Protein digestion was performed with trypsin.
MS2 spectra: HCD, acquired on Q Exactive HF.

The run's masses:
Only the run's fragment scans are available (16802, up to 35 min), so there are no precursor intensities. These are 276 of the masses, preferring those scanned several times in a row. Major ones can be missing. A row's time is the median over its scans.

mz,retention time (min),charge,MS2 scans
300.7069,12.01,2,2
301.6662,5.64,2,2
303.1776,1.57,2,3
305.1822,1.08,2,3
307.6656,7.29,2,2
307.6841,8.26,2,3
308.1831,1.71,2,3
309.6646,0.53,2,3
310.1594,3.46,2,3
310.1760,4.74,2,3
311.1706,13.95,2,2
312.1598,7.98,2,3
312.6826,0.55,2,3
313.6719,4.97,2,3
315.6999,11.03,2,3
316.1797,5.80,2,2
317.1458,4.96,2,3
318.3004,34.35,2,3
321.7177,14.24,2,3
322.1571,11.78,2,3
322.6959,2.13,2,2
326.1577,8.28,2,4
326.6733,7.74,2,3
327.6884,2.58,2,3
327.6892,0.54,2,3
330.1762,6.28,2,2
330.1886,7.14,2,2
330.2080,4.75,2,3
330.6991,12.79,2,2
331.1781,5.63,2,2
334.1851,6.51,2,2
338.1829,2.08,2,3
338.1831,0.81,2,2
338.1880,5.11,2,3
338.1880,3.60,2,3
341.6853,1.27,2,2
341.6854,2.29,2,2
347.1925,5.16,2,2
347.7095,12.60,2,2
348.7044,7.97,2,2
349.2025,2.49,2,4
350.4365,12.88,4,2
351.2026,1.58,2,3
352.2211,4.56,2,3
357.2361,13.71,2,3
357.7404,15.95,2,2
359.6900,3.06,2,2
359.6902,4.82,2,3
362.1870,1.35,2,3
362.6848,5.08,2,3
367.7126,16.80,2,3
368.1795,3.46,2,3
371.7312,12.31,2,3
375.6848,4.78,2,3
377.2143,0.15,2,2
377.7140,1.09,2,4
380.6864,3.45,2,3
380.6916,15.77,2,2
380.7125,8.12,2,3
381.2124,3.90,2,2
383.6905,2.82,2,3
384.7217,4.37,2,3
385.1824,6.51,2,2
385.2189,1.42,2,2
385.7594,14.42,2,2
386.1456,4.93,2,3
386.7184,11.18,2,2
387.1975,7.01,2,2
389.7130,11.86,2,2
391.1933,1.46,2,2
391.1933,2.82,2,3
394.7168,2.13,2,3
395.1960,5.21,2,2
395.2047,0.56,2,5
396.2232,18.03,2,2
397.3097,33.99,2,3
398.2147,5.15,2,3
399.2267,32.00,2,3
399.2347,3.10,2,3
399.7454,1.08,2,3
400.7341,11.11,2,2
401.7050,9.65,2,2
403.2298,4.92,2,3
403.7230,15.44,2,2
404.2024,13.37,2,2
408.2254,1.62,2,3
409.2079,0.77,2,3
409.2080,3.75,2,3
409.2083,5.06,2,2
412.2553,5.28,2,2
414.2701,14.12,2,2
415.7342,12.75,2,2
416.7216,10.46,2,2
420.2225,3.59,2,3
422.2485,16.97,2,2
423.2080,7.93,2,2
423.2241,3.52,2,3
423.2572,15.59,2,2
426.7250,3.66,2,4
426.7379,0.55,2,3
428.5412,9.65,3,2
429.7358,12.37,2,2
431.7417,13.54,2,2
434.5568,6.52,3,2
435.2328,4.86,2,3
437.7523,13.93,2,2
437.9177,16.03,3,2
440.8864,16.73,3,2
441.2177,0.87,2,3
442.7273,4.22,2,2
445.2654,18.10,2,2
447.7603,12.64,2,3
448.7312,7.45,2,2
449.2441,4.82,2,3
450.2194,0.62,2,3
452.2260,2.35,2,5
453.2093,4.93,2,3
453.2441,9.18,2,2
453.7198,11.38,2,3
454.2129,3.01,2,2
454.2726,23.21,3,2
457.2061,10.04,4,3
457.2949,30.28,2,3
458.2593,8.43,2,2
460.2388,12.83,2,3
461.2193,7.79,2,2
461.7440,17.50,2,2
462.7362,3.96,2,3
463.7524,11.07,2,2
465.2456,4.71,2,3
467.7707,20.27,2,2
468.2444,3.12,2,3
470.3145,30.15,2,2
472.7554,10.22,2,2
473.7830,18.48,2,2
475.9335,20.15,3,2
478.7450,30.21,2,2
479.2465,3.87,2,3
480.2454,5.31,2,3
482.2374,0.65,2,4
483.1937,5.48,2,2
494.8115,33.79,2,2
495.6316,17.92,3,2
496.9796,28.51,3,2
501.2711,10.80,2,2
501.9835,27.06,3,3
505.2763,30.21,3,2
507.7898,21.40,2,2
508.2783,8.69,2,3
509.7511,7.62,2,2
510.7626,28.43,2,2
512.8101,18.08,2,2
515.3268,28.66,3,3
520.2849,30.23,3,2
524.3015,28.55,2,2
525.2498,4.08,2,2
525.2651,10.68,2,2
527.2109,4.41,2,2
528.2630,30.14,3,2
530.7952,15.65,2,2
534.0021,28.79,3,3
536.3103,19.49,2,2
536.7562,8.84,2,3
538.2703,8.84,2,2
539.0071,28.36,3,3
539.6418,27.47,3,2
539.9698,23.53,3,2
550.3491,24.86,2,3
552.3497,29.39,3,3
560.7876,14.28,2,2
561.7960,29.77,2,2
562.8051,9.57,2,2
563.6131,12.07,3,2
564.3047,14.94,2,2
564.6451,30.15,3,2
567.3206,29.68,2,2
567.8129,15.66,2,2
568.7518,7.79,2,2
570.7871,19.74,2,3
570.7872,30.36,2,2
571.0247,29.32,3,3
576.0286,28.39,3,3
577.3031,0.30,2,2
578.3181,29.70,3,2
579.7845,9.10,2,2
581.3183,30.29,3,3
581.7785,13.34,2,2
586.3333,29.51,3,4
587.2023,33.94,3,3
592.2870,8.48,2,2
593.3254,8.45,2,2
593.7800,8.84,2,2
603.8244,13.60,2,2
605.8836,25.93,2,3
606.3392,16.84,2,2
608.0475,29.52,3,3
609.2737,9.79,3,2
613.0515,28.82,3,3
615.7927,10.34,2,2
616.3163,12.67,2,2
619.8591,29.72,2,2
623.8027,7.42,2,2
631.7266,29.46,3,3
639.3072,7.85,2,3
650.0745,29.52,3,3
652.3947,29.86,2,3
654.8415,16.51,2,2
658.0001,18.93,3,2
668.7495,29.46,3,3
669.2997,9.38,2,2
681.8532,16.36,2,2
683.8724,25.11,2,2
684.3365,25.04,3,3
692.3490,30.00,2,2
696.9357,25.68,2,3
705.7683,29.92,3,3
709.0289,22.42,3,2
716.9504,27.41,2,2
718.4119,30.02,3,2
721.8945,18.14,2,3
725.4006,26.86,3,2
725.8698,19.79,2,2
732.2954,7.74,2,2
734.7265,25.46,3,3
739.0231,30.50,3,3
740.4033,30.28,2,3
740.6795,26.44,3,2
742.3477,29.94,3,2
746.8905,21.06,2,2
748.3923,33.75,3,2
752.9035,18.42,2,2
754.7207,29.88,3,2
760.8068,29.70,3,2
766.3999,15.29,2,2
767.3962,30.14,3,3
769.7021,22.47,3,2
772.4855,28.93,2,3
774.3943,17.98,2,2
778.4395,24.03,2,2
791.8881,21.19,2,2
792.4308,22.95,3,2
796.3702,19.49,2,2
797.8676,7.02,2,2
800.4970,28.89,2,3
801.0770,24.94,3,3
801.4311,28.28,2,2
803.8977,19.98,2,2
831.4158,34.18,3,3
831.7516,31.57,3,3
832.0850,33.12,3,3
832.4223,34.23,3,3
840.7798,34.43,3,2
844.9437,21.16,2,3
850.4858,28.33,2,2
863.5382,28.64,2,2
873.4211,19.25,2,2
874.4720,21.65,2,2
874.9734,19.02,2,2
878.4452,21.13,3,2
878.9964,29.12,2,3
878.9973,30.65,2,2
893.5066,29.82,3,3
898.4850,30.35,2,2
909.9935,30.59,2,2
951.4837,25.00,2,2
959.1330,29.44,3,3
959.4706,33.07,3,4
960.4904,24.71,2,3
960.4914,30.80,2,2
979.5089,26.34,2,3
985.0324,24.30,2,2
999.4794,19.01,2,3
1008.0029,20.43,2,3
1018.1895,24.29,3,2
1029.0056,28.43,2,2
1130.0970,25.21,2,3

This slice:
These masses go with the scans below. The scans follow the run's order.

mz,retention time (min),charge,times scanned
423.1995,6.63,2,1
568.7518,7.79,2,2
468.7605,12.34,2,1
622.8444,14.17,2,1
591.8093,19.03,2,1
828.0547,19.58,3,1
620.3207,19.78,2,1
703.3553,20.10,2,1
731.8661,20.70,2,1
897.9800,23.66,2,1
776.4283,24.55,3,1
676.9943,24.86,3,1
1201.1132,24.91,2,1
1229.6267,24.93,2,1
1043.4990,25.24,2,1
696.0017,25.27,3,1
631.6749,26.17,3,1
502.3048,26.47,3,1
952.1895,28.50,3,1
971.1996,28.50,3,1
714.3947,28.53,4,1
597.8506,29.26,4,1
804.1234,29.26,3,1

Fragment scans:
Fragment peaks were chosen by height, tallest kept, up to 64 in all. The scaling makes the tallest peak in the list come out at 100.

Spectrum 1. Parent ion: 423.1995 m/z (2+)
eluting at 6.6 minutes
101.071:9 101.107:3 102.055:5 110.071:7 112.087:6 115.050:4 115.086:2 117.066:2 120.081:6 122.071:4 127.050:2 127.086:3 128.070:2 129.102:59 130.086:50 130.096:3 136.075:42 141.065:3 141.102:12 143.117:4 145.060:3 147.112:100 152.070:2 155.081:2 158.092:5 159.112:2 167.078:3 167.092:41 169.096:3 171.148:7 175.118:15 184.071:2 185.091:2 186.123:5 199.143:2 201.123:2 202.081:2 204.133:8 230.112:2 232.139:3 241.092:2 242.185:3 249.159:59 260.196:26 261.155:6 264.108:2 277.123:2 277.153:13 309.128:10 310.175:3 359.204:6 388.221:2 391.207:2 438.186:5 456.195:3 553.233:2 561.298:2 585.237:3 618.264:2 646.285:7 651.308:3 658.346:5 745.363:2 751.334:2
Fragment assignments: 147.112: y1+, 204.133: y2+, 261.155: y3+, 651.308: y6+, 309.128: b2+, 456.195: b3+, 585.237: b4+, 129.102: y1-H2O+, 130.086: y1-NH3+, 186.123: y2-H2O+, 438.186: b3-H2O+, 167.092: a1+, 101.107: immonium K, 102.055: immonium E, 110.071: immonium H, 120.081: immonium F
Top candidate: [Carbamidomethyl]-HNFEGGK
Estimated probability: 0.80
Next best: H[Carbamidomethyl]NFEGGK (0.10)
Positional isomers that this scan does not fully resolve.

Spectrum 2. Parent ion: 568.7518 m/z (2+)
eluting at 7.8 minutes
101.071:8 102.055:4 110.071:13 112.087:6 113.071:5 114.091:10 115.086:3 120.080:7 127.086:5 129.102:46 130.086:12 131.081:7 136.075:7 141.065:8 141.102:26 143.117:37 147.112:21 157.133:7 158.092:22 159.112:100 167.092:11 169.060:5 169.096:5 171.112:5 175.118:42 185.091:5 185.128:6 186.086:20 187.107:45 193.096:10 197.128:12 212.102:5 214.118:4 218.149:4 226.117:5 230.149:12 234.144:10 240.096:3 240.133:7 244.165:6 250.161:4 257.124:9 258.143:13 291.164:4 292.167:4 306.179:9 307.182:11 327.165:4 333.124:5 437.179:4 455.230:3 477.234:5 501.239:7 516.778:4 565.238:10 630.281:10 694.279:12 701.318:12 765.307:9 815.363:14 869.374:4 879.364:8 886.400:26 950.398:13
Fragment assignments: 175.118: y1+, 437.179: y3+, 565.238: y4+, 694.279: y5+, 879.364: y7+, 950.398: y8+, 187.107: b2+, 258.143: b3+, 158.092: y1-NH3+, 501.239: y4-CH4SO+, 630.281: y5-CH4SO+, 701.318: y6-CH4SO+, 815.363: y7-CH4SO+, 886.400: y8-CH4SO+, 169.096: b2-H2O+, 240.133: b3-H2O+, 159.112: a2+, 230.149: a3+, 257.124: int. ANA, 101.071: immonium Q, 102.055: immonium E, 112.087: immonium R-NH3
Top candidate: SVANAEQM[Oxidation]DR
Estimated probability: 0.99

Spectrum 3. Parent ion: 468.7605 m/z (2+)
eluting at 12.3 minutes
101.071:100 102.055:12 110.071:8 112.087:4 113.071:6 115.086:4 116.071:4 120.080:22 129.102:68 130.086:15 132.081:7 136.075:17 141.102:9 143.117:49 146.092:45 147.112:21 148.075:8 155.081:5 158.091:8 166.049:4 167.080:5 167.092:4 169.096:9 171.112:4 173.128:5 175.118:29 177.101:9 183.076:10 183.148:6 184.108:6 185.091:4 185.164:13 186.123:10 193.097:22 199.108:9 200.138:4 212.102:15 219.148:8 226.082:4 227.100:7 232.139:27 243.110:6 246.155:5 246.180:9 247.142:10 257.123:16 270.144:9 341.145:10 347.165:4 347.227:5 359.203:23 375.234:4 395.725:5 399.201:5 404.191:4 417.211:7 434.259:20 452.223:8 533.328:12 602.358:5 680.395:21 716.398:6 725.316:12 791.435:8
Fragment assignments: 147.112: y1+, 246.180: y2+, 347.227: y3+, 434.259: y4+, 533.328: y5+, 680.395: y6+, 257.123: b2+, 404.191: b3+, 129.102: y1-H2O+, 130.086: y1-NH3+, 395.725: y7-H2O++, 101.071: a1+, 120.080: immonium F
Top candidate: [Carbamidomethyl]-AQFVSTVK
Estimated probability: 0.75

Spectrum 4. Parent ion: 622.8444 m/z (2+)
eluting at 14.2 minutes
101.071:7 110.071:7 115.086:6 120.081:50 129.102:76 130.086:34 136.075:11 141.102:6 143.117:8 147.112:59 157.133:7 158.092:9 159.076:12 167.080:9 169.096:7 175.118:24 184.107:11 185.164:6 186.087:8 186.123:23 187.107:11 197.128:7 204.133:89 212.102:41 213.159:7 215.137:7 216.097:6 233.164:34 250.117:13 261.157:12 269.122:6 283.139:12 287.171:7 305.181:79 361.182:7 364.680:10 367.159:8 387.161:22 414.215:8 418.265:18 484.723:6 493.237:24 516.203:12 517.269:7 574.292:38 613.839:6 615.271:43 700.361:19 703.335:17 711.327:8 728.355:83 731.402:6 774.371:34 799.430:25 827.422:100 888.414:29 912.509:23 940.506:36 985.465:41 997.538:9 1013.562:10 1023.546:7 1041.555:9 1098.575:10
Fragment assignments: 147.112: y1+, 204.133: y2+, 305.181: y3+, 418.265: y4+, 387.161: b3+, 516.203: b4+, 615.271: b5+, 728.355: b6+, 364.680: b6++, 827.422: b7+, 414.215: b7++, 940.506: b8+, 1041.555: b9+, 1098.575: b10+, 129.102: y1-H2O+, 130.086: y1-NH3+, 186.123: y2-H2O+, 187.107: y2-NH3+, 287.171: y3-H2O+, 711.327: b6-NH3+, 1023.546: b9-H2O+, 700.361: a6+, 799.430: a7+, 912.509: a8+, 1013.562: a9+, 613.839: p-H2O++, 159.076: int. TG, 185.164: int. VI-CO, 197.128: int. IT-H2O, 213.159: int. VI, 215.137: int. IT
Top candidate: RDDEVIVITGK
Estimated probability: 0.99

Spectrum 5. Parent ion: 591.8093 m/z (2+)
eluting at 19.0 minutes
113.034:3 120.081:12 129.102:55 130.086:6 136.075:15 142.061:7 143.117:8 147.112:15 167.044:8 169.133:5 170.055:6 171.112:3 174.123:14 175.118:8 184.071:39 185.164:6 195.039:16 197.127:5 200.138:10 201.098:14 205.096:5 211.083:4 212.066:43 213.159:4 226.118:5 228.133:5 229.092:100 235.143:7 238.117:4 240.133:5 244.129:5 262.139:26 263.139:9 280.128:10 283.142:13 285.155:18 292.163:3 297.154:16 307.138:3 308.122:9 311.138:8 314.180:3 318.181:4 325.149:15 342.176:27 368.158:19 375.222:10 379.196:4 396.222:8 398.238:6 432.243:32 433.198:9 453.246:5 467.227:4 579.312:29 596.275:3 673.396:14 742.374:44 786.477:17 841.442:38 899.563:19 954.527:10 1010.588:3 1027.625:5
Fragment assignments: 147.112: y1+, 262.139: y2+, 375.222: y3+, 432.243: y4+, 579.312: y5+, 742.374: y6+, 841.442: y7+, 954.527: y8+, 229.092: b2+, 342.176: b3+, 129.102: y1-H2O+, 130.086: y1-NH3+, 244.129: y2-H2O+, 211.083: b2-H2O+, 212.066: b2-NH3+, 325.149: b3-NH3+, 201.098: a2+, 314.180: a3+, 143.117: int. GL-CO, 171.112: int. GL, 185.164: int. IV-CO, 200.138: int. NI-CO, 205.096: int. FG, 213.159: int. IV, 228.133: int. NI, 235.143: int. VY-CO, 263.139: int. VY, 283.142: int. YF-CO, 311.138: int. YF, 318.181: int. FGL, 368.158: int. YFG, 467.227: int. VYFG, 120.081: immonium F, 136.075: immonium Y
Top candidate: NNIVYFGLDK
Estimated probability: 0.99

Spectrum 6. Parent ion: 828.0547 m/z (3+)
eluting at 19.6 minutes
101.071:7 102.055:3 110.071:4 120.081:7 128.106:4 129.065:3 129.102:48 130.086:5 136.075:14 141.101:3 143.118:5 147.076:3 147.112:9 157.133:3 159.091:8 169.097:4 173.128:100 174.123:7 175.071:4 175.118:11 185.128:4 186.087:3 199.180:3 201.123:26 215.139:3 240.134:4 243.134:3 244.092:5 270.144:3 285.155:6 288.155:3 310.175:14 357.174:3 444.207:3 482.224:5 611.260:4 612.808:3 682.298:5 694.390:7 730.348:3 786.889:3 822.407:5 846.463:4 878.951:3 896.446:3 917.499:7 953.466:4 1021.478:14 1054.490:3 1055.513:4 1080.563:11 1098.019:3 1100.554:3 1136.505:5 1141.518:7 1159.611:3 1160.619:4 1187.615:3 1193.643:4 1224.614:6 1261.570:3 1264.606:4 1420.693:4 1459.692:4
Fragment assignments: 147.112: y1+, 310.175: y2+, 482.224: y4+, 611.260: y5+, 682.298: y6+, 1021.478: y9+, 1136.505: y10+, 1264.606: y11+, 1420.693: y13+, 953.466: y17++, 1054.490: y19++, 1098.019: y20++, 1141.518: y21++, 201.123: b2+, 288.155: b3+, 129.102: y1-H2O+, 130.086: y1-NH3+, 147.076: y2-NH3++, 270.144: b3-H2O+, 357.174: b4-H2O+, 444.207: b5-H2O+, 173.128: a2+, 157.133: int. AL-CO, 175.071: int. SS, 185.128: int. AL, 215.139: int. EL-CO, 243.134: int. EL, 102.055: immonium E, 136.075: immonium Y, 159.091: immonium W
Top candidate: SLSSSDWDALGVKDPELAEGDYK
Estimated probability: 0.99

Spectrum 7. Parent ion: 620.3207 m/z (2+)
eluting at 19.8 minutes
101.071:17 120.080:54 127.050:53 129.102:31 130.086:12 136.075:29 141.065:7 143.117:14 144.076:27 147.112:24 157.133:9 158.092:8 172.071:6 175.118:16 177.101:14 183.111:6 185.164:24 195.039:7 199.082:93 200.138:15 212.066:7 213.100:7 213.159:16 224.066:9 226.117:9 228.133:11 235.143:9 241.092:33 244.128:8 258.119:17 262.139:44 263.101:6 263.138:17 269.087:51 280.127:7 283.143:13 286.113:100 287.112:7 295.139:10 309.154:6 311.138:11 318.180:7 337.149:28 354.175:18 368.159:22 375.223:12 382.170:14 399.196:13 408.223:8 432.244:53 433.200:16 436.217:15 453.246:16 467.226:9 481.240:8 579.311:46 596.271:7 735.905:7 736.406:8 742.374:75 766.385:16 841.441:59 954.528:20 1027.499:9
Relative to scan 5, the neutral mass is about 57.02 Da heavier. Shared peaks include that scan's y1+, y2+, y3+, y4+, y5+, y6+, y7+ and y8+. Moved by the same mass: that scan's b2+ to 286.113, b3+ to 399.196.
Fragment assignments: 147.112: y1+, 262.139: y2+, 375.223: y3+, 432.244: y4+, 579.311: y5+, 742.374: y6+, 841.441: y7+, 954.528: y8+, 172.071: b1+, 286.113: b2+, 399.196: b3+, 129.102: y1-H2O+, 130.086: y1-NH3+, 244.128: y2-H2O+, 269.087: b2-NH3+, 382.170: b3-NH3+, 481.240: b4-NH3+, 144.076: a1+, 258.119: a2+, 185.164: int. IV-CO, 200.138: int. NI-CO, 213.159: int. IV, 228.133: int. NI, 235.143: int. VY-CO, 263.138: int. VY, 283.143: int. YF-CO, 311.138: int. YF, 318.180: int. FGL, 368.159: int. YFG, 467.226: int. VYFG, 120.080: immonium F, 136.075: immonium Y
Top candidate: [Carbamidomethyl]-NNIVYFGLDK
Estimated probability: 0.80

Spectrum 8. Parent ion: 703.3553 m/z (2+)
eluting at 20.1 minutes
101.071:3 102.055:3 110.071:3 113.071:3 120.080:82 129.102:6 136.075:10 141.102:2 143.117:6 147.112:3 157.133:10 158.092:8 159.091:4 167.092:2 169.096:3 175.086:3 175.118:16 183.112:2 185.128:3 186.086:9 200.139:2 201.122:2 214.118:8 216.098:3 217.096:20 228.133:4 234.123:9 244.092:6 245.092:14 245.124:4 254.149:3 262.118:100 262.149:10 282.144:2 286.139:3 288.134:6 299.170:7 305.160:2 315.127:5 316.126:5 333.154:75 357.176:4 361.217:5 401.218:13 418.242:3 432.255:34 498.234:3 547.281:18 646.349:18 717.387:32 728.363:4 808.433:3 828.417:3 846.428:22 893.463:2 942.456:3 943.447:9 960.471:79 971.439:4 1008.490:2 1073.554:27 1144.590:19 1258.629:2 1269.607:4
Fragment assignments: 175.118: y1+, 262.149: y2+, 361.217: y3+, 432.255: y4+, 547.281: y5+, 646.349: y6+, 717.387: y7+, 846.428: y8+, 960.471: y9+, 1073.554: y10+, 1144.590: y11+, 1258.629: y12+, 262.118: b2+, 333.154: b3+, 158.092: y1-NH3+, 245.124: y2-NH3+, 828.417: y8-H2O+, 942.456: y9-H2O+, 943.447: y9-NH3+, 245.092: b2-NH3+, 316.126: b3-NH3+, 234.123: a2+, 305.160: a3+, 157.133: int. AI-CO, 185.128: int. AI, 186.086: int. NA, 200.139: int. IN-CO, 216.098: int. NE-CO, 228.133: int. IN, 244.092: int. NE, 286.139: int. AVD, 299.170: int. NAI, 315.127: int. NEA, 357.176: int. INE, 102.055: immonium E, 120.080: immonium F
Top candidate: FNAINEAVDAVSR
Estimated probability: 0.99

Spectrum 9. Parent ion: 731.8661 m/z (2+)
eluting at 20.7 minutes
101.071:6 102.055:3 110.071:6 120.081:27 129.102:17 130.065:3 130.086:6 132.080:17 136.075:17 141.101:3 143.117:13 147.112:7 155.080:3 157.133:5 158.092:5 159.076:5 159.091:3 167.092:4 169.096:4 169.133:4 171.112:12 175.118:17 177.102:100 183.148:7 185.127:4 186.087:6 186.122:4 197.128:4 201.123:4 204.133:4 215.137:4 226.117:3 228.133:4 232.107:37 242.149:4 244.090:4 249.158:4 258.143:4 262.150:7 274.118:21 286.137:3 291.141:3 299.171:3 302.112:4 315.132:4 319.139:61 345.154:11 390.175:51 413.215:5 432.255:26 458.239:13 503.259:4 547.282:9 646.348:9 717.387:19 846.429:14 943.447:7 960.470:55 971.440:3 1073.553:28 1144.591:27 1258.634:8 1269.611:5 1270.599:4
Relative to scan 8, the neutral mass is about 57.02 Da heavier. Recurring here: scan 8's y5+, y6+, y7+, y8+, y9+, y10+, y11+ and y12+. Moved by the same mass: scan 8's b2+ to 319.139, b3+ to 390.175.
Fragment assignments: 175.118: y1+, 262.150: y2+, 432.255: y4+, 547.282: y5+, 646.348: y6+, 717.387: y7+, 846.429: y8+, 960.470: y9+, 1073.553: y10+, 1144.591: y11+, 1258.634: y12+, 319.139: b2+, 390.175: b3+, 503.259: b4+, 158.092: y1-NH3+, 943.447: y9-NH3+, 302.112: b2-NH3+, 1270.599: b12-H2O+, 177.102: a1+, 291.141: a2+, 143.117: int. AV-CO, 157.133: int. AI-CO, 171.112: int. AV, 185.127: int. AI, 186.087: int. NA, 228.133: int. IN, 244.090: int. NE, 258.143: int. AVS, 286.137: int. AVD, 299.171: int. NAI, 413.215: int. NAIN, 102.055: immonium E, 120.081: immonium F
Top candidate: [Carbamidomethyl]-FNAINEAVDAVSR
Estimated probability: 0.85

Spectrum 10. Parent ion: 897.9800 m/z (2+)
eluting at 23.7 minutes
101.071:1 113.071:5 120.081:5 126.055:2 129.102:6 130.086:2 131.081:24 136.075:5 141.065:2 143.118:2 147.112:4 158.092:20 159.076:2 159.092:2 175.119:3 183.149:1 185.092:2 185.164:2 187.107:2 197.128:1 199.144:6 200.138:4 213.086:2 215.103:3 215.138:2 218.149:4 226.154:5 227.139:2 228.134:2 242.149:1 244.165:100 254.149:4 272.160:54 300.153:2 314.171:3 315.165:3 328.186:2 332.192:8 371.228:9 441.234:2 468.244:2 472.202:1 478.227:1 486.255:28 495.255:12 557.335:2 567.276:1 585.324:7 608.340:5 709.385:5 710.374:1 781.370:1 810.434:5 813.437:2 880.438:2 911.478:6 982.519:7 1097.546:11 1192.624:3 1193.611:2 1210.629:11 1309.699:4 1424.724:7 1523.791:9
Fragment assignments: 147.112: y1+, 218.149: y2+, 332.192: y3+, 495.255: y4+, 608.340: y5+, 709.385: y6+, 810.434: y7+, 911.478: y8+, 982.519: y9+, 1097.546: y10+, 1210.629: y11+, 1309.699: y12+, 1424.724: y13+, 1523.791: y14+, 159.076: b1+, 272.160: b2+, 371.228: b3+, 486.255: b4+, 585.324: b5+, 813.437: b7+, 129.102: y1-H2O+, 130.086: y1-NH3+, 200.138: y2-H2O+, 315.165: y3-NH3+, 478.227: y4-NH3+, 1192.624: y11-H2O+, 1193.611: y11-NH3+, 254.149: b2-H2O+, 468.244: b4-H2O+, 131.081: a1+, 244.165: a2+, 187.107: int. VD-CO, 197.128: int. TL-H2O, 215.103: int. VD, 215.138: int. TL, 300.153: int. LDA, 314.171: int. VDV, 328.186: int. IVD, 136.075: immonium Y
Top candidate: [Carbamidomethyl]-TIVDVLDATTTLYNAK
Estimated probability: 0.85

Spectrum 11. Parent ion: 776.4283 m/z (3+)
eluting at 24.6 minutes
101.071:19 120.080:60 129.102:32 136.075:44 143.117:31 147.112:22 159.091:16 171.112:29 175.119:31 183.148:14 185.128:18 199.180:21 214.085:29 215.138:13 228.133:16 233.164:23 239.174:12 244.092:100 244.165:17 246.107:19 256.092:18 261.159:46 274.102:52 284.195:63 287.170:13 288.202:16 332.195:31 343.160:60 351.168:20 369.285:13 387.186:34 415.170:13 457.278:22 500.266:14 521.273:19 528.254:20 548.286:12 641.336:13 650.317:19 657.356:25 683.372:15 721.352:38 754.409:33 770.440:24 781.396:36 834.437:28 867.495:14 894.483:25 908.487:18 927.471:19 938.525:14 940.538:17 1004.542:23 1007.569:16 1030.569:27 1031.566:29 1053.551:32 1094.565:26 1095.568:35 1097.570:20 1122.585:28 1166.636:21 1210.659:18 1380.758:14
Fragment assignments: 147.112: y1+, 351.168: y3+, 521.273: y5+, 650.317: y6+, 721.352: y7+, 834.437: y8+, 1004.542: y10+, 171.112: b2+, 284.195: b3+, 1210.659: b12+, 1380.758: b14+, 129.102: y1-H2O+, 287.170: y3-CH4SO+, 457.278: y5-CH4SO+, 657.356: y7-CH4SO+, 770.440: y8-CH4SO+, 940.538: y10-CH4SO+, 143.117: a2+, 228.133: int. GLG, 415.170: int. GYGH, 101.071: immonium Q, 136.075: immonium Y
Top candidate: LGIIGYGHIGTQLGILAEGLGM[Oxidation]K
Estimated probability: 0.99

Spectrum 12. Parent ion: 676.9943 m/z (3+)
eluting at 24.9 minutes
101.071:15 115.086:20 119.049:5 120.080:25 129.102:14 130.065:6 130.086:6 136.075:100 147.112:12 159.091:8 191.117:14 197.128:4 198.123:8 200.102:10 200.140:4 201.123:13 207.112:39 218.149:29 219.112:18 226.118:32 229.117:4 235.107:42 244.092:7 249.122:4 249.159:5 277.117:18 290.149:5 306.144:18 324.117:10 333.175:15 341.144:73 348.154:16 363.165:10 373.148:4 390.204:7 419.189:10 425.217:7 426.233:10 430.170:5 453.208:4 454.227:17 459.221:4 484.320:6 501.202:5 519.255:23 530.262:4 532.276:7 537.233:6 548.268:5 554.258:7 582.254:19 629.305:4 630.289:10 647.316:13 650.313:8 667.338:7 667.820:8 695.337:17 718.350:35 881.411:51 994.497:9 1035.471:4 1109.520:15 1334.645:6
Fragment assignments: 147.112: y1+, 218.149: y2+, 333.175: y3+, 519.255: y4+, 647.316: y5+, 718.350: y6+, 881.411: y7+, 994.497: y8+, 1109.520: y9+, 667.820: y11++, 235.107: b2+, 306.144: b3+, 453.208: b4+, 582.254: b5+, 695.337: b6+, 1035.471: b9+, 129.102: y1-H2O+, 130.086: y1-NH3+, 200.140: y2-H2O+, 201.123: y2-NH3+, 629.305: y5-H2O+, 630.289: y5-NH3+, 207.112: a2+, 425.217: a4+, 554.258: a5+, 667.338: a6+, 191.117: int. AF-CO, 198.123: int. PQ-CO, 200.102: int. AQ, 219.112: int. AF, 226.118: int. PQ, 229.117: int. DI, 244.092: int. QD, 249.122: int. FE-CO, 277.117: int. FE, 290.149: int. AAF, 341.144: int. PQD, 348.154: int. AFE, 363.165: int. YAQ, 373.148: int. WDA, 390.204: int. FEI, 419.189: int. AAFE, 430.170: int. QWD, 454.227: int. IPQD, 101.071: immonium Q, 120.080: immonium F, 136.075: immonium Y, 159.091: immonium W
Top candidate: YAAFEIPQDIYAQWDAK
Estimated probability: 0.99

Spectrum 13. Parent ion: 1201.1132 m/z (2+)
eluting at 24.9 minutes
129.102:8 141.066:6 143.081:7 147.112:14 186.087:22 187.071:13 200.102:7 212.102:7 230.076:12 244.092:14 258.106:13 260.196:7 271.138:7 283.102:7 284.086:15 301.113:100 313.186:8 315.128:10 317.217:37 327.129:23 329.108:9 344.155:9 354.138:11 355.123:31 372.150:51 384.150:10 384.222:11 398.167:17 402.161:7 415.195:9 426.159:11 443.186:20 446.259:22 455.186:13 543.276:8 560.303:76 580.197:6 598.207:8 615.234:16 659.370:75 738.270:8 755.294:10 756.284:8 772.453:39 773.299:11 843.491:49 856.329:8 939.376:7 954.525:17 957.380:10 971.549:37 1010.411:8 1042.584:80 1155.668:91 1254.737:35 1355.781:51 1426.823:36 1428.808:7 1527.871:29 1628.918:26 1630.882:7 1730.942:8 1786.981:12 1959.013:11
Fragment assignments: 147.112: y1+, 260.196: y2+, 317.217: y3+, 446.259: y4+, 560.303: y5+, 659.370: y6+, 772.453: y7+, 843.491: y8+, 971.549: y9+, 1042.584: y10+, 1155.668: y11+, 1254.737: y12+, 1355.781: y13+, 1426.823: y14+, 1527.871: y15+, 1628.918: y16+, 1786.981: y18+, 186.087: b2+, 301.113: b3+, 372.150: b4+, 443.186: b5+, 615.234: b7+, 773.299: b9+, 129.102: y1-H2O+, 543.276: y5-NH3+, 954.525: y9-NH3+, 283.102: b3-H2O+, 284.086: b3-NH3+, 354.138: b4-H2O+, 355.123: b4-NH3+, 426.159: b5-NH3+, 598.207: b7-NH3+, 755.294: b9-H2O+, 756.284: b9-NH3+, 957.380: b11-H2O+, 344.155: a4+, 415.195: a5+, 143.081: int. AA, 187.071: int. DA, 200.102: int. AQ, 230.076: int. ND, 244.092: int. NE, 258.106: int. DAA, 271.138: int. AQA, 313.186: int. LAQ, 315.128: int. DAAG, 384.222: int. LAQA
Top candidate: ANDAAGDGTTTATVLAQAIVNEGLK
Estimated probability: 0.99

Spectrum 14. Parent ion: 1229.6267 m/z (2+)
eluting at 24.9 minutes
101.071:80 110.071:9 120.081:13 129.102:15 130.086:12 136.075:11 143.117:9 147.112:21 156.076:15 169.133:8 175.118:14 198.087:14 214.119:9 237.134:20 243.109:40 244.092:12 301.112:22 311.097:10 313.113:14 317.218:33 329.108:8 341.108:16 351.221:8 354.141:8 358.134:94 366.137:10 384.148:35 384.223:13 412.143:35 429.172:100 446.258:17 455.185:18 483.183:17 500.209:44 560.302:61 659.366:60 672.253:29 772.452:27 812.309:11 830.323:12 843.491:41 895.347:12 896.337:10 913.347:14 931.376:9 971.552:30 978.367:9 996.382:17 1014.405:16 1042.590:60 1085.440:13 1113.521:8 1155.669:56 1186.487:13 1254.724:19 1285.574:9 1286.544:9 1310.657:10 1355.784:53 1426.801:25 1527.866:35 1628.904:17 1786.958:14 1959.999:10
Fragment assignments: 147.112: y1+, 317.218: y3+, 446.258: y4+, 560.302: y5+, 659.366: y6+, 772.452: y7+, 843.491: y8+, 971.552: y9+, 1042.590: y10+, 1155.669: y11+, 1254.724: y12+, 1355.784: y13+, 1426.801: y14+, 1527.866: y15+, 1628.904: y16+, 243.109: b2+, 358.134: b3+, 429.172: b4+, 500.209: b5+, 672.253: b7+, 830.323: b9+, 931.376: b10+, 129.102: y1-H2O+, 130.086: y1-NH3+, 341.108: b3-NH3+, 412.143: b4-NH3+, 483.183: b5-NH3+, 812.309: b9-H2O+, 1014.405: b11-H2O+, 1085.440: b12-H2O+, 1186.487: b13-H2O+, 1285.574: b14-H2O+, 1286.544: b14-NH3+, 101.071: a1+, 214.119: int. VN, 244.092: int. NE, 301.112: int. NDA, 384.223: int. LAQA
Top candidate: [Carbamidomethyl]-ANDAAGDGTTTATVLAQAIVNEGLK
Estimated probability: 0.45

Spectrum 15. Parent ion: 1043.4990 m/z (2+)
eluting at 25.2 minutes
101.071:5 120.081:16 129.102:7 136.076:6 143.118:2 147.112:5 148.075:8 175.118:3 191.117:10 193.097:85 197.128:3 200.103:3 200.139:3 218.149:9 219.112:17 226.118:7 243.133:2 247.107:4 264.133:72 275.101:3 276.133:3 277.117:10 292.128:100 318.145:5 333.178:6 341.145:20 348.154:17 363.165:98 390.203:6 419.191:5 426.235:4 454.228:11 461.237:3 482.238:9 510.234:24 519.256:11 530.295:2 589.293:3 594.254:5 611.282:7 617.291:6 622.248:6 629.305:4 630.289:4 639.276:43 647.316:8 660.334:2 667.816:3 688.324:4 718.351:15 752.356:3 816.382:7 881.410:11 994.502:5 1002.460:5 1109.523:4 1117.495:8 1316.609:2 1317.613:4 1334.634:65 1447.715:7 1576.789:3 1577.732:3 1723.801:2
Compared with scan 12, this peptide measures about 57.02 Da heavier. Shared peaks include scan 12's y3+, y4+, y5+, y6+, y7+, y8+, y9+ and y11++. Moved by the same mass: scan 12's b2+ to 292.128, b3+ to 363.165, b4+ to 510.234, b5+ to 639.276, b6+ to 752.356.
Fragment assignments: 147.112: y1+, 218.149: y2+, 333.178: y3+, 519.256: y4+, 647.316: y5+, 718.351: y6+, 881.410: y7+, 994.502: y8+, 1109.523: y9+, 1334.634: y11+, 667.816: y11++, 1447.715: y12+, 292.128: b2+, 363.165: b3+, 510.234: b4+, 639.276: b5+, 752.356: b6+, 129.102: y1-H2O+, 200.139: y2-H2O+, 629.305: y5-H2O+, 630.289: y5-NH3+, 1316.609: y11-H2O+, 1317.613: y11-NH3+, 193.097: a1+, 264.133: a2+, 482.238: a4+, 611.282: a5+, 191.117: int. AF-CO, 200.103: int. AQ, 219.112: int. AF, 226.118: int. PQ, 243.133: int. EI, 277.117: int. FE, 341.145: int. PQD, 348.154: int. AFE, 390.203: int. FEI, 419.191: int. AAFE, 454.228: int. IPQD, 461.237: int. AFEI, 617.291: int. PQDIY, 688.324: int. PQDIYA, 101.071: immonium Q, 120.081: immonium F, 136.076: immonium Y
Top candidate: [Carbamidomethyl]-YAAFEIPQDIYAQWDAK
Estimated probability: 0.75

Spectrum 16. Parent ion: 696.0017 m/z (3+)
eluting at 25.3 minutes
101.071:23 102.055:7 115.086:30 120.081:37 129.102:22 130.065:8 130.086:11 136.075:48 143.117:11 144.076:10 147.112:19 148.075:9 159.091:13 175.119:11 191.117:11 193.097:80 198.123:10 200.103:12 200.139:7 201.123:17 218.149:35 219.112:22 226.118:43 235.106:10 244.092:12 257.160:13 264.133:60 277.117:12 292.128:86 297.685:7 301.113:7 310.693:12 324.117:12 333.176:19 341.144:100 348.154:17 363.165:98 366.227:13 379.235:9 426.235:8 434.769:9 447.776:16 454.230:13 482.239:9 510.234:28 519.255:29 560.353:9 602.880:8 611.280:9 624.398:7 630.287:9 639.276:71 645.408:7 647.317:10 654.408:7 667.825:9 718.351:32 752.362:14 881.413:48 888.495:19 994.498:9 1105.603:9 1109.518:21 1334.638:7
Compared with scan 12, the neutral mass is about 57.02 Da heavier. The peaks in common include that scan's y3+, y4+, y5+, y6+, y7+, y8+, y9+ and y11++. Moved by the same mass: that scan's b2+ to 292.128, b3+ to 363.165, b4+ to 510.234, b5+ to 639.276, b6+ to 752.362.
Fragment assignments: 147.112: y1+, 218.149: y2+, 333.176: y3+, 519.255: y4+, 647.317: y5+, 718.351: y6+, 881.413: y7+, 994.498: y8+, 1109.518: y9+, 1334.638: y11+, 667.825: y11++, 292.128: b2+, 363.165: b3+, 510.234: b4+, 639.276: b5+, 752.362: b6+, 129.102: y1-H2O+, 130.086: y1-NH3+, 200.139: y2-H2O+, 201.123: y2-NH3+, 630.287: y5-NH3+, 193.097: a1+, 264.133: a2+, 482.239: a4+, 611.280: a5+, 191.117: int. AF-CO, 198.123: int. PQ-CO, 200.103: int. AQ, 219.112: int. AF, 226.118: int. PQ, 235.106: int. YA, 244.092: int. QD, 277.117: int. FE, 341.144: int. PQD, 348.154: int. AFE, 454.230: int. IPQD, 101.071: immonium Q, 102.055: immonium E, 120.081: immonium F, 136.075: immonium Y, 159.091: immonium W
Top candidate: [Carbamidomethyl]-YAAFEIPQDIYAQWDAK
Estimated probability: 0.75

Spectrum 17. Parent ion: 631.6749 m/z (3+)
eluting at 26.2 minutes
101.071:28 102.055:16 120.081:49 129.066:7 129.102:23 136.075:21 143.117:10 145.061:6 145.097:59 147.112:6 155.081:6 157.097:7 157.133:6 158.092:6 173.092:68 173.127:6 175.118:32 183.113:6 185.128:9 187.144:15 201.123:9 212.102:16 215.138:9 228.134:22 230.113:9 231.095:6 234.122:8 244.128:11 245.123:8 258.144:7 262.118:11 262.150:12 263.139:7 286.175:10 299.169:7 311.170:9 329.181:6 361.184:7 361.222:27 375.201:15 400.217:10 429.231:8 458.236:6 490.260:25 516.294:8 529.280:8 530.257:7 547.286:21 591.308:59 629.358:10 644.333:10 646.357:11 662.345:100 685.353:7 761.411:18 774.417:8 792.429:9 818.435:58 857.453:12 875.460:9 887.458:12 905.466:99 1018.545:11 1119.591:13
Fragment assignments: 175.118: y1+, 262.150: y2+, 361.222: y3+, 490.260: y4+, 591.308: y5+, 662.345: y6+, 761.411: y7+, 818.435: y8+, 905.466: y9+, 1018.545: y10+, 1119.591: y11+, 173.092: b2+, 286.175: b3+, 400.217: b4+, 547.286: b5+, 646.357: b6+, 774.417: b7+, 875.460: b8+, 158.092: y1-NH3+, 245.123: y2-NH3+, 644.333: y6-H2O+, 887.458: y9-H2O+, 155.081: b2-H2O+, 529.280: b5-H2O+, 530.257: b5-NH3+, 857.453: b8-H2O+, 145.097: a2+, 129.102: int. GV-CO, 145.061: int. SG, 157.097: int. GV, 157.133: int. AL-CO, 173.127: int. LS-CO, 183.113: int. LS-H2O, 185.128: int. AL, 187.144: int. TL-CO, 201.123: int. LS, 212.102: int. QT-H2O, 215.138: int. TL, 228.134: int. LN, 230.113: int. QT, 231.095: int. TE, 234.122: int. NF-CO, 244.128: int. SGV, 258.144: int. LSG, 262.118: int. NF, 299.169: int. ALN, 311.170: int. VQT-H2O, 329.181: int. VQT, 361.184: int. NFV, 375.201: int. LNF, 101.071: immonium Q, 102.055: immonium E, 120.081: immonium F
Top candidate: TALNFVQTLSGVATEVSR
Estimated probability: 0.99

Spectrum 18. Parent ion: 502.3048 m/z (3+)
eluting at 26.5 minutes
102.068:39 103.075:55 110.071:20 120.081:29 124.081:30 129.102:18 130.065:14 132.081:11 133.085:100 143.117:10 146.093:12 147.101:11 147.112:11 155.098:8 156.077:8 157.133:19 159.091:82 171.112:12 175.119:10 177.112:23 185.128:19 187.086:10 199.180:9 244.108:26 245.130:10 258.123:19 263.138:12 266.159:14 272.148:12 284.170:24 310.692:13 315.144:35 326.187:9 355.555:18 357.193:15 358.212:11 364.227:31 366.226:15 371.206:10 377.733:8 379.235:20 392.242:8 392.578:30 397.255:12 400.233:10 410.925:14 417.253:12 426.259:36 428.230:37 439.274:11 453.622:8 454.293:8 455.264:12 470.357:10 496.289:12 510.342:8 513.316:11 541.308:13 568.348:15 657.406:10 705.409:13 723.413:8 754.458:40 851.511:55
Fragment assignments: 147.112: y1+, 284.170: y2+, 397.255: y3+, 510.342: y4+, 657.406: y5+, 754.458: y6+, 377.733: y6++, 851.511: y7+, 426.259: y7++, 171.112: b2+, 357.193: b3+, 428.230: b4+, 541.308: b5+, 129.102: y1-H2O+, 266.159: y2-H2O+, 143.117: a2+, 400.233: a4+, 513.316: a5+, 315.144: int. GWA, 358.212: int. PFL, 371.206: int. WAI, 455.264: int. LPPF, 568.348: int. PPFLL, 705.409: int. PPFLLH, 110.071: immonium H, 120.081: immonium F, 159.091: immonium W
Top candidate: LGWAILPPFLLHK
Estimated probability: 0.99

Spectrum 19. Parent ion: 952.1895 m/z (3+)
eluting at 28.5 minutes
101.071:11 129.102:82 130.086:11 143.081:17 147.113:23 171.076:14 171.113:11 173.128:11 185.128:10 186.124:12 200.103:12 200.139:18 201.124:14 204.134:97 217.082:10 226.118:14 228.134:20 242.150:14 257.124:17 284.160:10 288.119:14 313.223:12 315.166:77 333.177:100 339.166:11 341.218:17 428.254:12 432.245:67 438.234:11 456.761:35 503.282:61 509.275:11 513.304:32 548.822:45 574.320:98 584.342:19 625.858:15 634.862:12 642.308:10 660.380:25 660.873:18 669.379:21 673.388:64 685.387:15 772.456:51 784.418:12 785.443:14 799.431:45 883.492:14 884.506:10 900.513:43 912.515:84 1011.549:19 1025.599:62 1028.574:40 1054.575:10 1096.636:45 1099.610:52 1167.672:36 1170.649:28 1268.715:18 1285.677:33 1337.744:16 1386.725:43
Fragment assignments: 147.113: y1+, 204.134: y2+, 333.177: y3+, 432.245: y4+, 503.282: y5+, 574.320: y6+, 673.388: y7+, 772.456: y8+, 900.513: y9+, 1028.574: y10+, 1099.610: y11+, 1170.649: y12+, 1285.677: y13+, 1386.725: y14+, 313.223: b3+, 428.254: b4+, 685.387: b7+, 799.431: b8+, 912.515: b9+, 456.761: b9++, 1025.599: b10+, 513.304: b10++, 1096.636: b11+, 548.822: b11++, 1167.672: b12+, 584.342: b12++, 1268.715: b13+, 634.862: b13++, 785.443: b16++, 129.102: y1-H2O+, 130.086: y1-NH3+, 186.124: y2-H2O+, 315.166: y3-H2O+, 883.492: y9-NH3+, 1011.549: y10-NH3+, 625.858: b13-H2O++, 1337.744: b14-H2O+, 669.379: b14-H2O++, 143.081: int. AA, 171.113: int. GL, 173.128: int. SL-CO, 185.128: int. LA, 200.103: int. AQ, 200.139: int. LN-CO, 201.124: int. SL, 217.082: int. TD, 228.134: int. LN, 242.150: int. VAA, 257.124: int. QQ, 288.119: int. TDA, 341.218: int. LNI, 101.071: immonium Q
Top candidate: KLADSGLNIIAATSLTDAAQQVVAAVEGK
Estimated probability: 0.99

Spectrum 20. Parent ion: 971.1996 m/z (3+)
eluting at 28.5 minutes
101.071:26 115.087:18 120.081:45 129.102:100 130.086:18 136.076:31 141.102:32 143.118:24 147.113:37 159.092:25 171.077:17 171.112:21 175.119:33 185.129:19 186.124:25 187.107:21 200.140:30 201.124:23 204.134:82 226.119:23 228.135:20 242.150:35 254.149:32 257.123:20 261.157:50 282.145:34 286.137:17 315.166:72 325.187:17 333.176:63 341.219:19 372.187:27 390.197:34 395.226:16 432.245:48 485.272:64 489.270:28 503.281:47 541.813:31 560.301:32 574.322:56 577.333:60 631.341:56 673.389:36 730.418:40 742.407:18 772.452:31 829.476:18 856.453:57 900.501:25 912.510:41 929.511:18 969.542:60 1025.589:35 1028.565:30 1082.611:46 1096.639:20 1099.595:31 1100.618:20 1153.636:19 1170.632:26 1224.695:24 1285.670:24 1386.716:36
Fragment assignments: 147.113: y1+, 204.134: y2+, 333.176: y3+, 432.245: y4+, 503.281: y5+, 574.322: y6+, 673.389: y7+, 772.452: y8+, 900.501: y9+, 1028.565: y10+, 1099.595: y11+, 1170.632: y12+, 1285.670: y13+, 1386.716: y14+, 186.124: b1+, 485.272: b4+, 315.166: b6++, 742.407: b7+, 856.453: b8+, 969.542: b9+, 1082.611: b10+, 541.813: b10++, 1153.636: b11+, 577.333: b11++, 1224.695: b12+, 129.102: y1-H2O+, 130.086: y1-NH3+, 187.107: y2-NH3+, 141.102: b2-H2O++, 143.118: int. GL-CO, 171.112: int. GL, 185.129: int. LA, 200.140: int. LN-CO, 201.124: int. SL, 228.135: int. LN, 242.150: int. VAA, 257.123: int. QQ, 286.137: int. VEG, 341.219: int. LNI, 372.187: int. SGLN, 101.071: immonium Q
Top candidate: [Carbamidomethyl]-KLADSGLNIIAATSLTDAAQQVVAAVEGK
Estimated probability: 0.35

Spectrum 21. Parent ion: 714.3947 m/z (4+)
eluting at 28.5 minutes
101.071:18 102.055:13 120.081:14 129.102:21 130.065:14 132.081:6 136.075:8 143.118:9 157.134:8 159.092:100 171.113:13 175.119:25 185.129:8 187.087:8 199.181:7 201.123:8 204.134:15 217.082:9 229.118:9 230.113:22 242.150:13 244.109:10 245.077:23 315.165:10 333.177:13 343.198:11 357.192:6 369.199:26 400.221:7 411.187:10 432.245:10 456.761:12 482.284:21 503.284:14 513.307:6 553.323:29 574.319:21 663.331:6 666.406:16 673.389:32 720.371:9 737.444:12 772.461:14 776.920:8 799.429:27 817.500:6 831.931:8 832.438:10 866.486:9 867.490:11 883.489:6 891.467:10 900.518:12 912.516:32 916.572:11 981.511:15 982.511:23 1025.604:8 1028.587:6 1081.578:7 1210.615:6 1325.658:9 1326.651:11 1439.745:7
The same neutral mass as scan 19, in a different charge state and at about the same time. The peaks in common include that scan's y3+, y4+, y5+, y6+, y7+, y8+, y9+ and y10+.
Fragment assignments: 204.134: y2+, 333.177: y3+, 432.245: y4+, 503.284: y5+, 574.319: y6+, 673.389: y7+, 772.461: y8+, 900.518: y9+, 1028.587: y10+, 343.198: b7++, 799.429: b8+, 400.221: b8++, 912.516: b9+, 456.761: b9++, 1025.604: b10+, 513.307: b10++, 129.102: y1-H2O+, 315.165: y3-H2O+, 883.489: y9-NH3+, 242.150: int. VAA, 101.071: immonium Q, 102.055: immonium E
Top candidate: KLADSGLNIIAATSLTDAAQQVVAAVEGK
Estimated probability: 0.90

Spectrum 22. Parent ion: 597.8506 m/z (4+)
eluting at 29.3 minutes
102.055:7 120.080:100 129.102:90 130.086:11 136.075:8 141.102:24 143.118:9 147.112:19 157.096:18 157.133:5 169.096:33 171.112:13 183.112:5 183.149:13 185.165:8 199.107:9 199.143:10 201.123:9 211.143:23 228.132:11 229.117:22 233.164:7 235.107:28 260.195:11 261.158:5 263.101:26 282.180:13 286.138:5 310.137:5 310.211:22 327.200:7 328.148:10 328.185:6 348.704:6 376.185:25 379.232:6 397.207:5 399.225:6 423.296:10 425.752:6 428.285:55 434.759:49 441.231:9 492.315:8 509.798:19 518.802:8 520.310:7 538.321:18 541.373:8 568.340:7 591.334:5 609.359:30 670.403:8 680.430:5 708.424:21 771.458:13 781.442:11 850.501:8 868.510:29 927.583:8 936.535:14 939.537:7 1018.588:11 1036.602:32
Fragment assignments: 147.112: y1+, 260.195: y2+, 428.285: y4+, 541.373: y5+, 771.458: y7+, 868.510: y8+, 434.759: y8++, 1036.602: y10+, 518.802: y10++, 157.096: b2+, 130.086: y1-NH3+, 850.501: y8-H2O+, 425.752: y8-H2O++, 1018.588: y10-H2O+, 509.798: y10-H2O++, 129.102: a2+, 141.102: int. PA-CO, 143.118: int. AV-CO, 169.096: int. PA, 171.112: int. AV, 183.149: int. PL-CO, 199.107: int. PT, 201.123: int. LD-CO, 211.143: int. PL, 229.117: int. LD, 233.164: int. FL-CO, 235.107: int. DF-CO, 261.158: int. FL, 263.101: int. DF, 282.180: int. LPA, 286.138: int. DAV, 310.137: int. PTE-H2O, 310.211: int. VPL, 328.148: int. PTE, 328.185: int. VLD, 376.185: int. IDF, 379.232: int. LPAP, 399.225: int. VLDA, 423.296: int. PLVL, 441.231: int. PTEI, 538.321: int. PLVLD, 609.359: int. PLVLDA, 102.055: immonium E, 120.080: immonium F
Top candidate: GVPLVLDAVIDFLPAPTEIPAIK
Estimated probability: 0.90

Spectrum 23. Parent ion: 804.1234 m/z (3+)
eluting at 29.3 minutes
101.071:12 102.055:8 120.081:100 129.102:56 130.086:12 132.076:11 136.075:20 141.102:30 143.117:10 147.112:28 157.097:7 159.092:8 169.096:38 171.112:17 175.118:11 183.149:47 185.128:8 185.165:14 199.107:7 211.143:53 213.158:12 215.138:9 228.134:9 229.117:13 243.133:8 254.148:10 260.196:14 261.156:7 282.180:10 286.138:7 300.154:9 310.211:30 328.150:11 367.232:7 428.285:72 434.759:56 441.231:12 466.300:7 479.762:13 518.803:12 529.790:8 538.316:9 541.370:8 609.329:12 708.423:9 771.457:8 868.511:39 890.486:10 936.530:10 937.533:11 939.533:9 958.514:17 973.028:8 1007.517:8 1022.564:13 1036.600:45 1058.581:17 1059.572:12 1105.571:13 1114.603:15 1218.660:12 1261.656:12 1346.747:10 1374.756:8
Compared with scan 22, the neutral mass is about 21.98 Da heavier. The peaks in common include scan 22's y2+, y4+, y5+, y7+, y8+, y8++, y10+ and y10++.
Fragment assignments: 147.112: y1+, 260.196: y2+, 428.285: y4+, 541.370: y5+, 771.457: y7+, 868.511: y8+, 434.759: y8++, 1036.600: y10+, 518.803: y10++, 973.028: y18++, 1022.564: y19++, 157.097: b2+, 254.148: b3+, 367.232: b4+, 466.300: b5+, 1114.603: b11+, 1374.756: b13+, 130.086: y1-NH3+, 129.102: a2+, 141.102: int. PA-CO, 143.117: int. AV-CO, 169.096: int. PA, 171.112: int. AV, 183.149: int. PL-CO, 185.128: int. AI, 185.165: int. LV-CO, 199.107: int. PT, 211.143: int. PL, 213.158: int. LV, 215.138: int. EI-CO, 229.117: int. LD, 243.133: int. EI, 261.156: int. FL, 282.180: int. LPA, 286.138: int. DAV, 300.154: int. LDA, 310.211: int. VPL, 328.150: int. PTE, 441.231: int. PTEI, 102.055: immonium E, 120.081: immonium F
Top candidate: GVPLVLDAVIDFLPAPTEIPAIK with a sodium ion in place of a proton (+21.982 Da) (unlocalised)
Estimated probability: 0.90

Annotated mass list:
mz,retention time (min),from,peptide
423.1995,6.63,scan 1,[Carbamidomethyl]-HNFEGGK (site uncertain)
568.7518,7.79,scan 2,SVANAEQM[Oxidation]DR
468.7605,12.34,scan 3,[Carbamidomethyl]-AQFVSTVK (uncertain)
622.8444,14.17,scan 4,RDDEVIVITGK
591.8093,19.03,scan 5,NNIVYFGLDK
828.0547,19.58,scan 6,SLSSSDWDALGVKDPELAEGDYK
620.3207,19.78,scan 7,[Carbamidomethyl]-NNIVYFGLDK (uncertain)
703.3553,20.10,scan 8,FNAINEAVDAVSR
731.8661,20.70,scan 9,[Carbamidomethyl]-FNAINEAVDAVSR
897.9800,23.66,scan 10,[Carbamidomethyl]-TIVDVLDATTTLYNAK
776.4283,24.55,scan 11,LGIIGYGHIGTQLGILAEGLGM[Oxidation]K
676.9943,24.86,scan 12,YAAFEIPQDIYAQWDAK
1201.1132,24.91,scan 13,ANDAAGDGTTTATVLAQAIVNEGLK
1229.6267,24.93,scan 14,[Carbamidomethyl]-ANDAAGDGTTTATVLAQAIVNEGLK (only a guess)
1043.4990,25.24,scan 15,[Carbamidomethyl]-YAAFEIPQDIYAQWDAK (uncertain)
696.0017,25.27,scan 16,[Carbamidomethyl]-YAAFEIPQDIYAQWDAK (uncertain)
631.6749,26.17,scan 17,TALNFVQTLSGVATEVSR
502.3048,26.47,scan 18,LGWAILPPFLLHK
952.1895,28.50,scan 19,KLADSGLNIIAATSLTDAAQQVVAAVEGK
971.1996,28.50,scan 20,[Carbamidomethyl]-KLADSGLNIIAATSLTDAAQQVVAAVEGK (only a guess)
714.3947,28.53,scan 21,KLADSGLNIIAATSLTDAAQQVVAAVEGK
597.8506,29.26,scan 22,GVPLVLDAVIDFLPAPTEIPAIK
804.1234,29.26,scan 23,GVPLVLDAVIDFLPAPTEIPAIK with a sodium ion in place of a proton (+21.982 Da); the site is not settled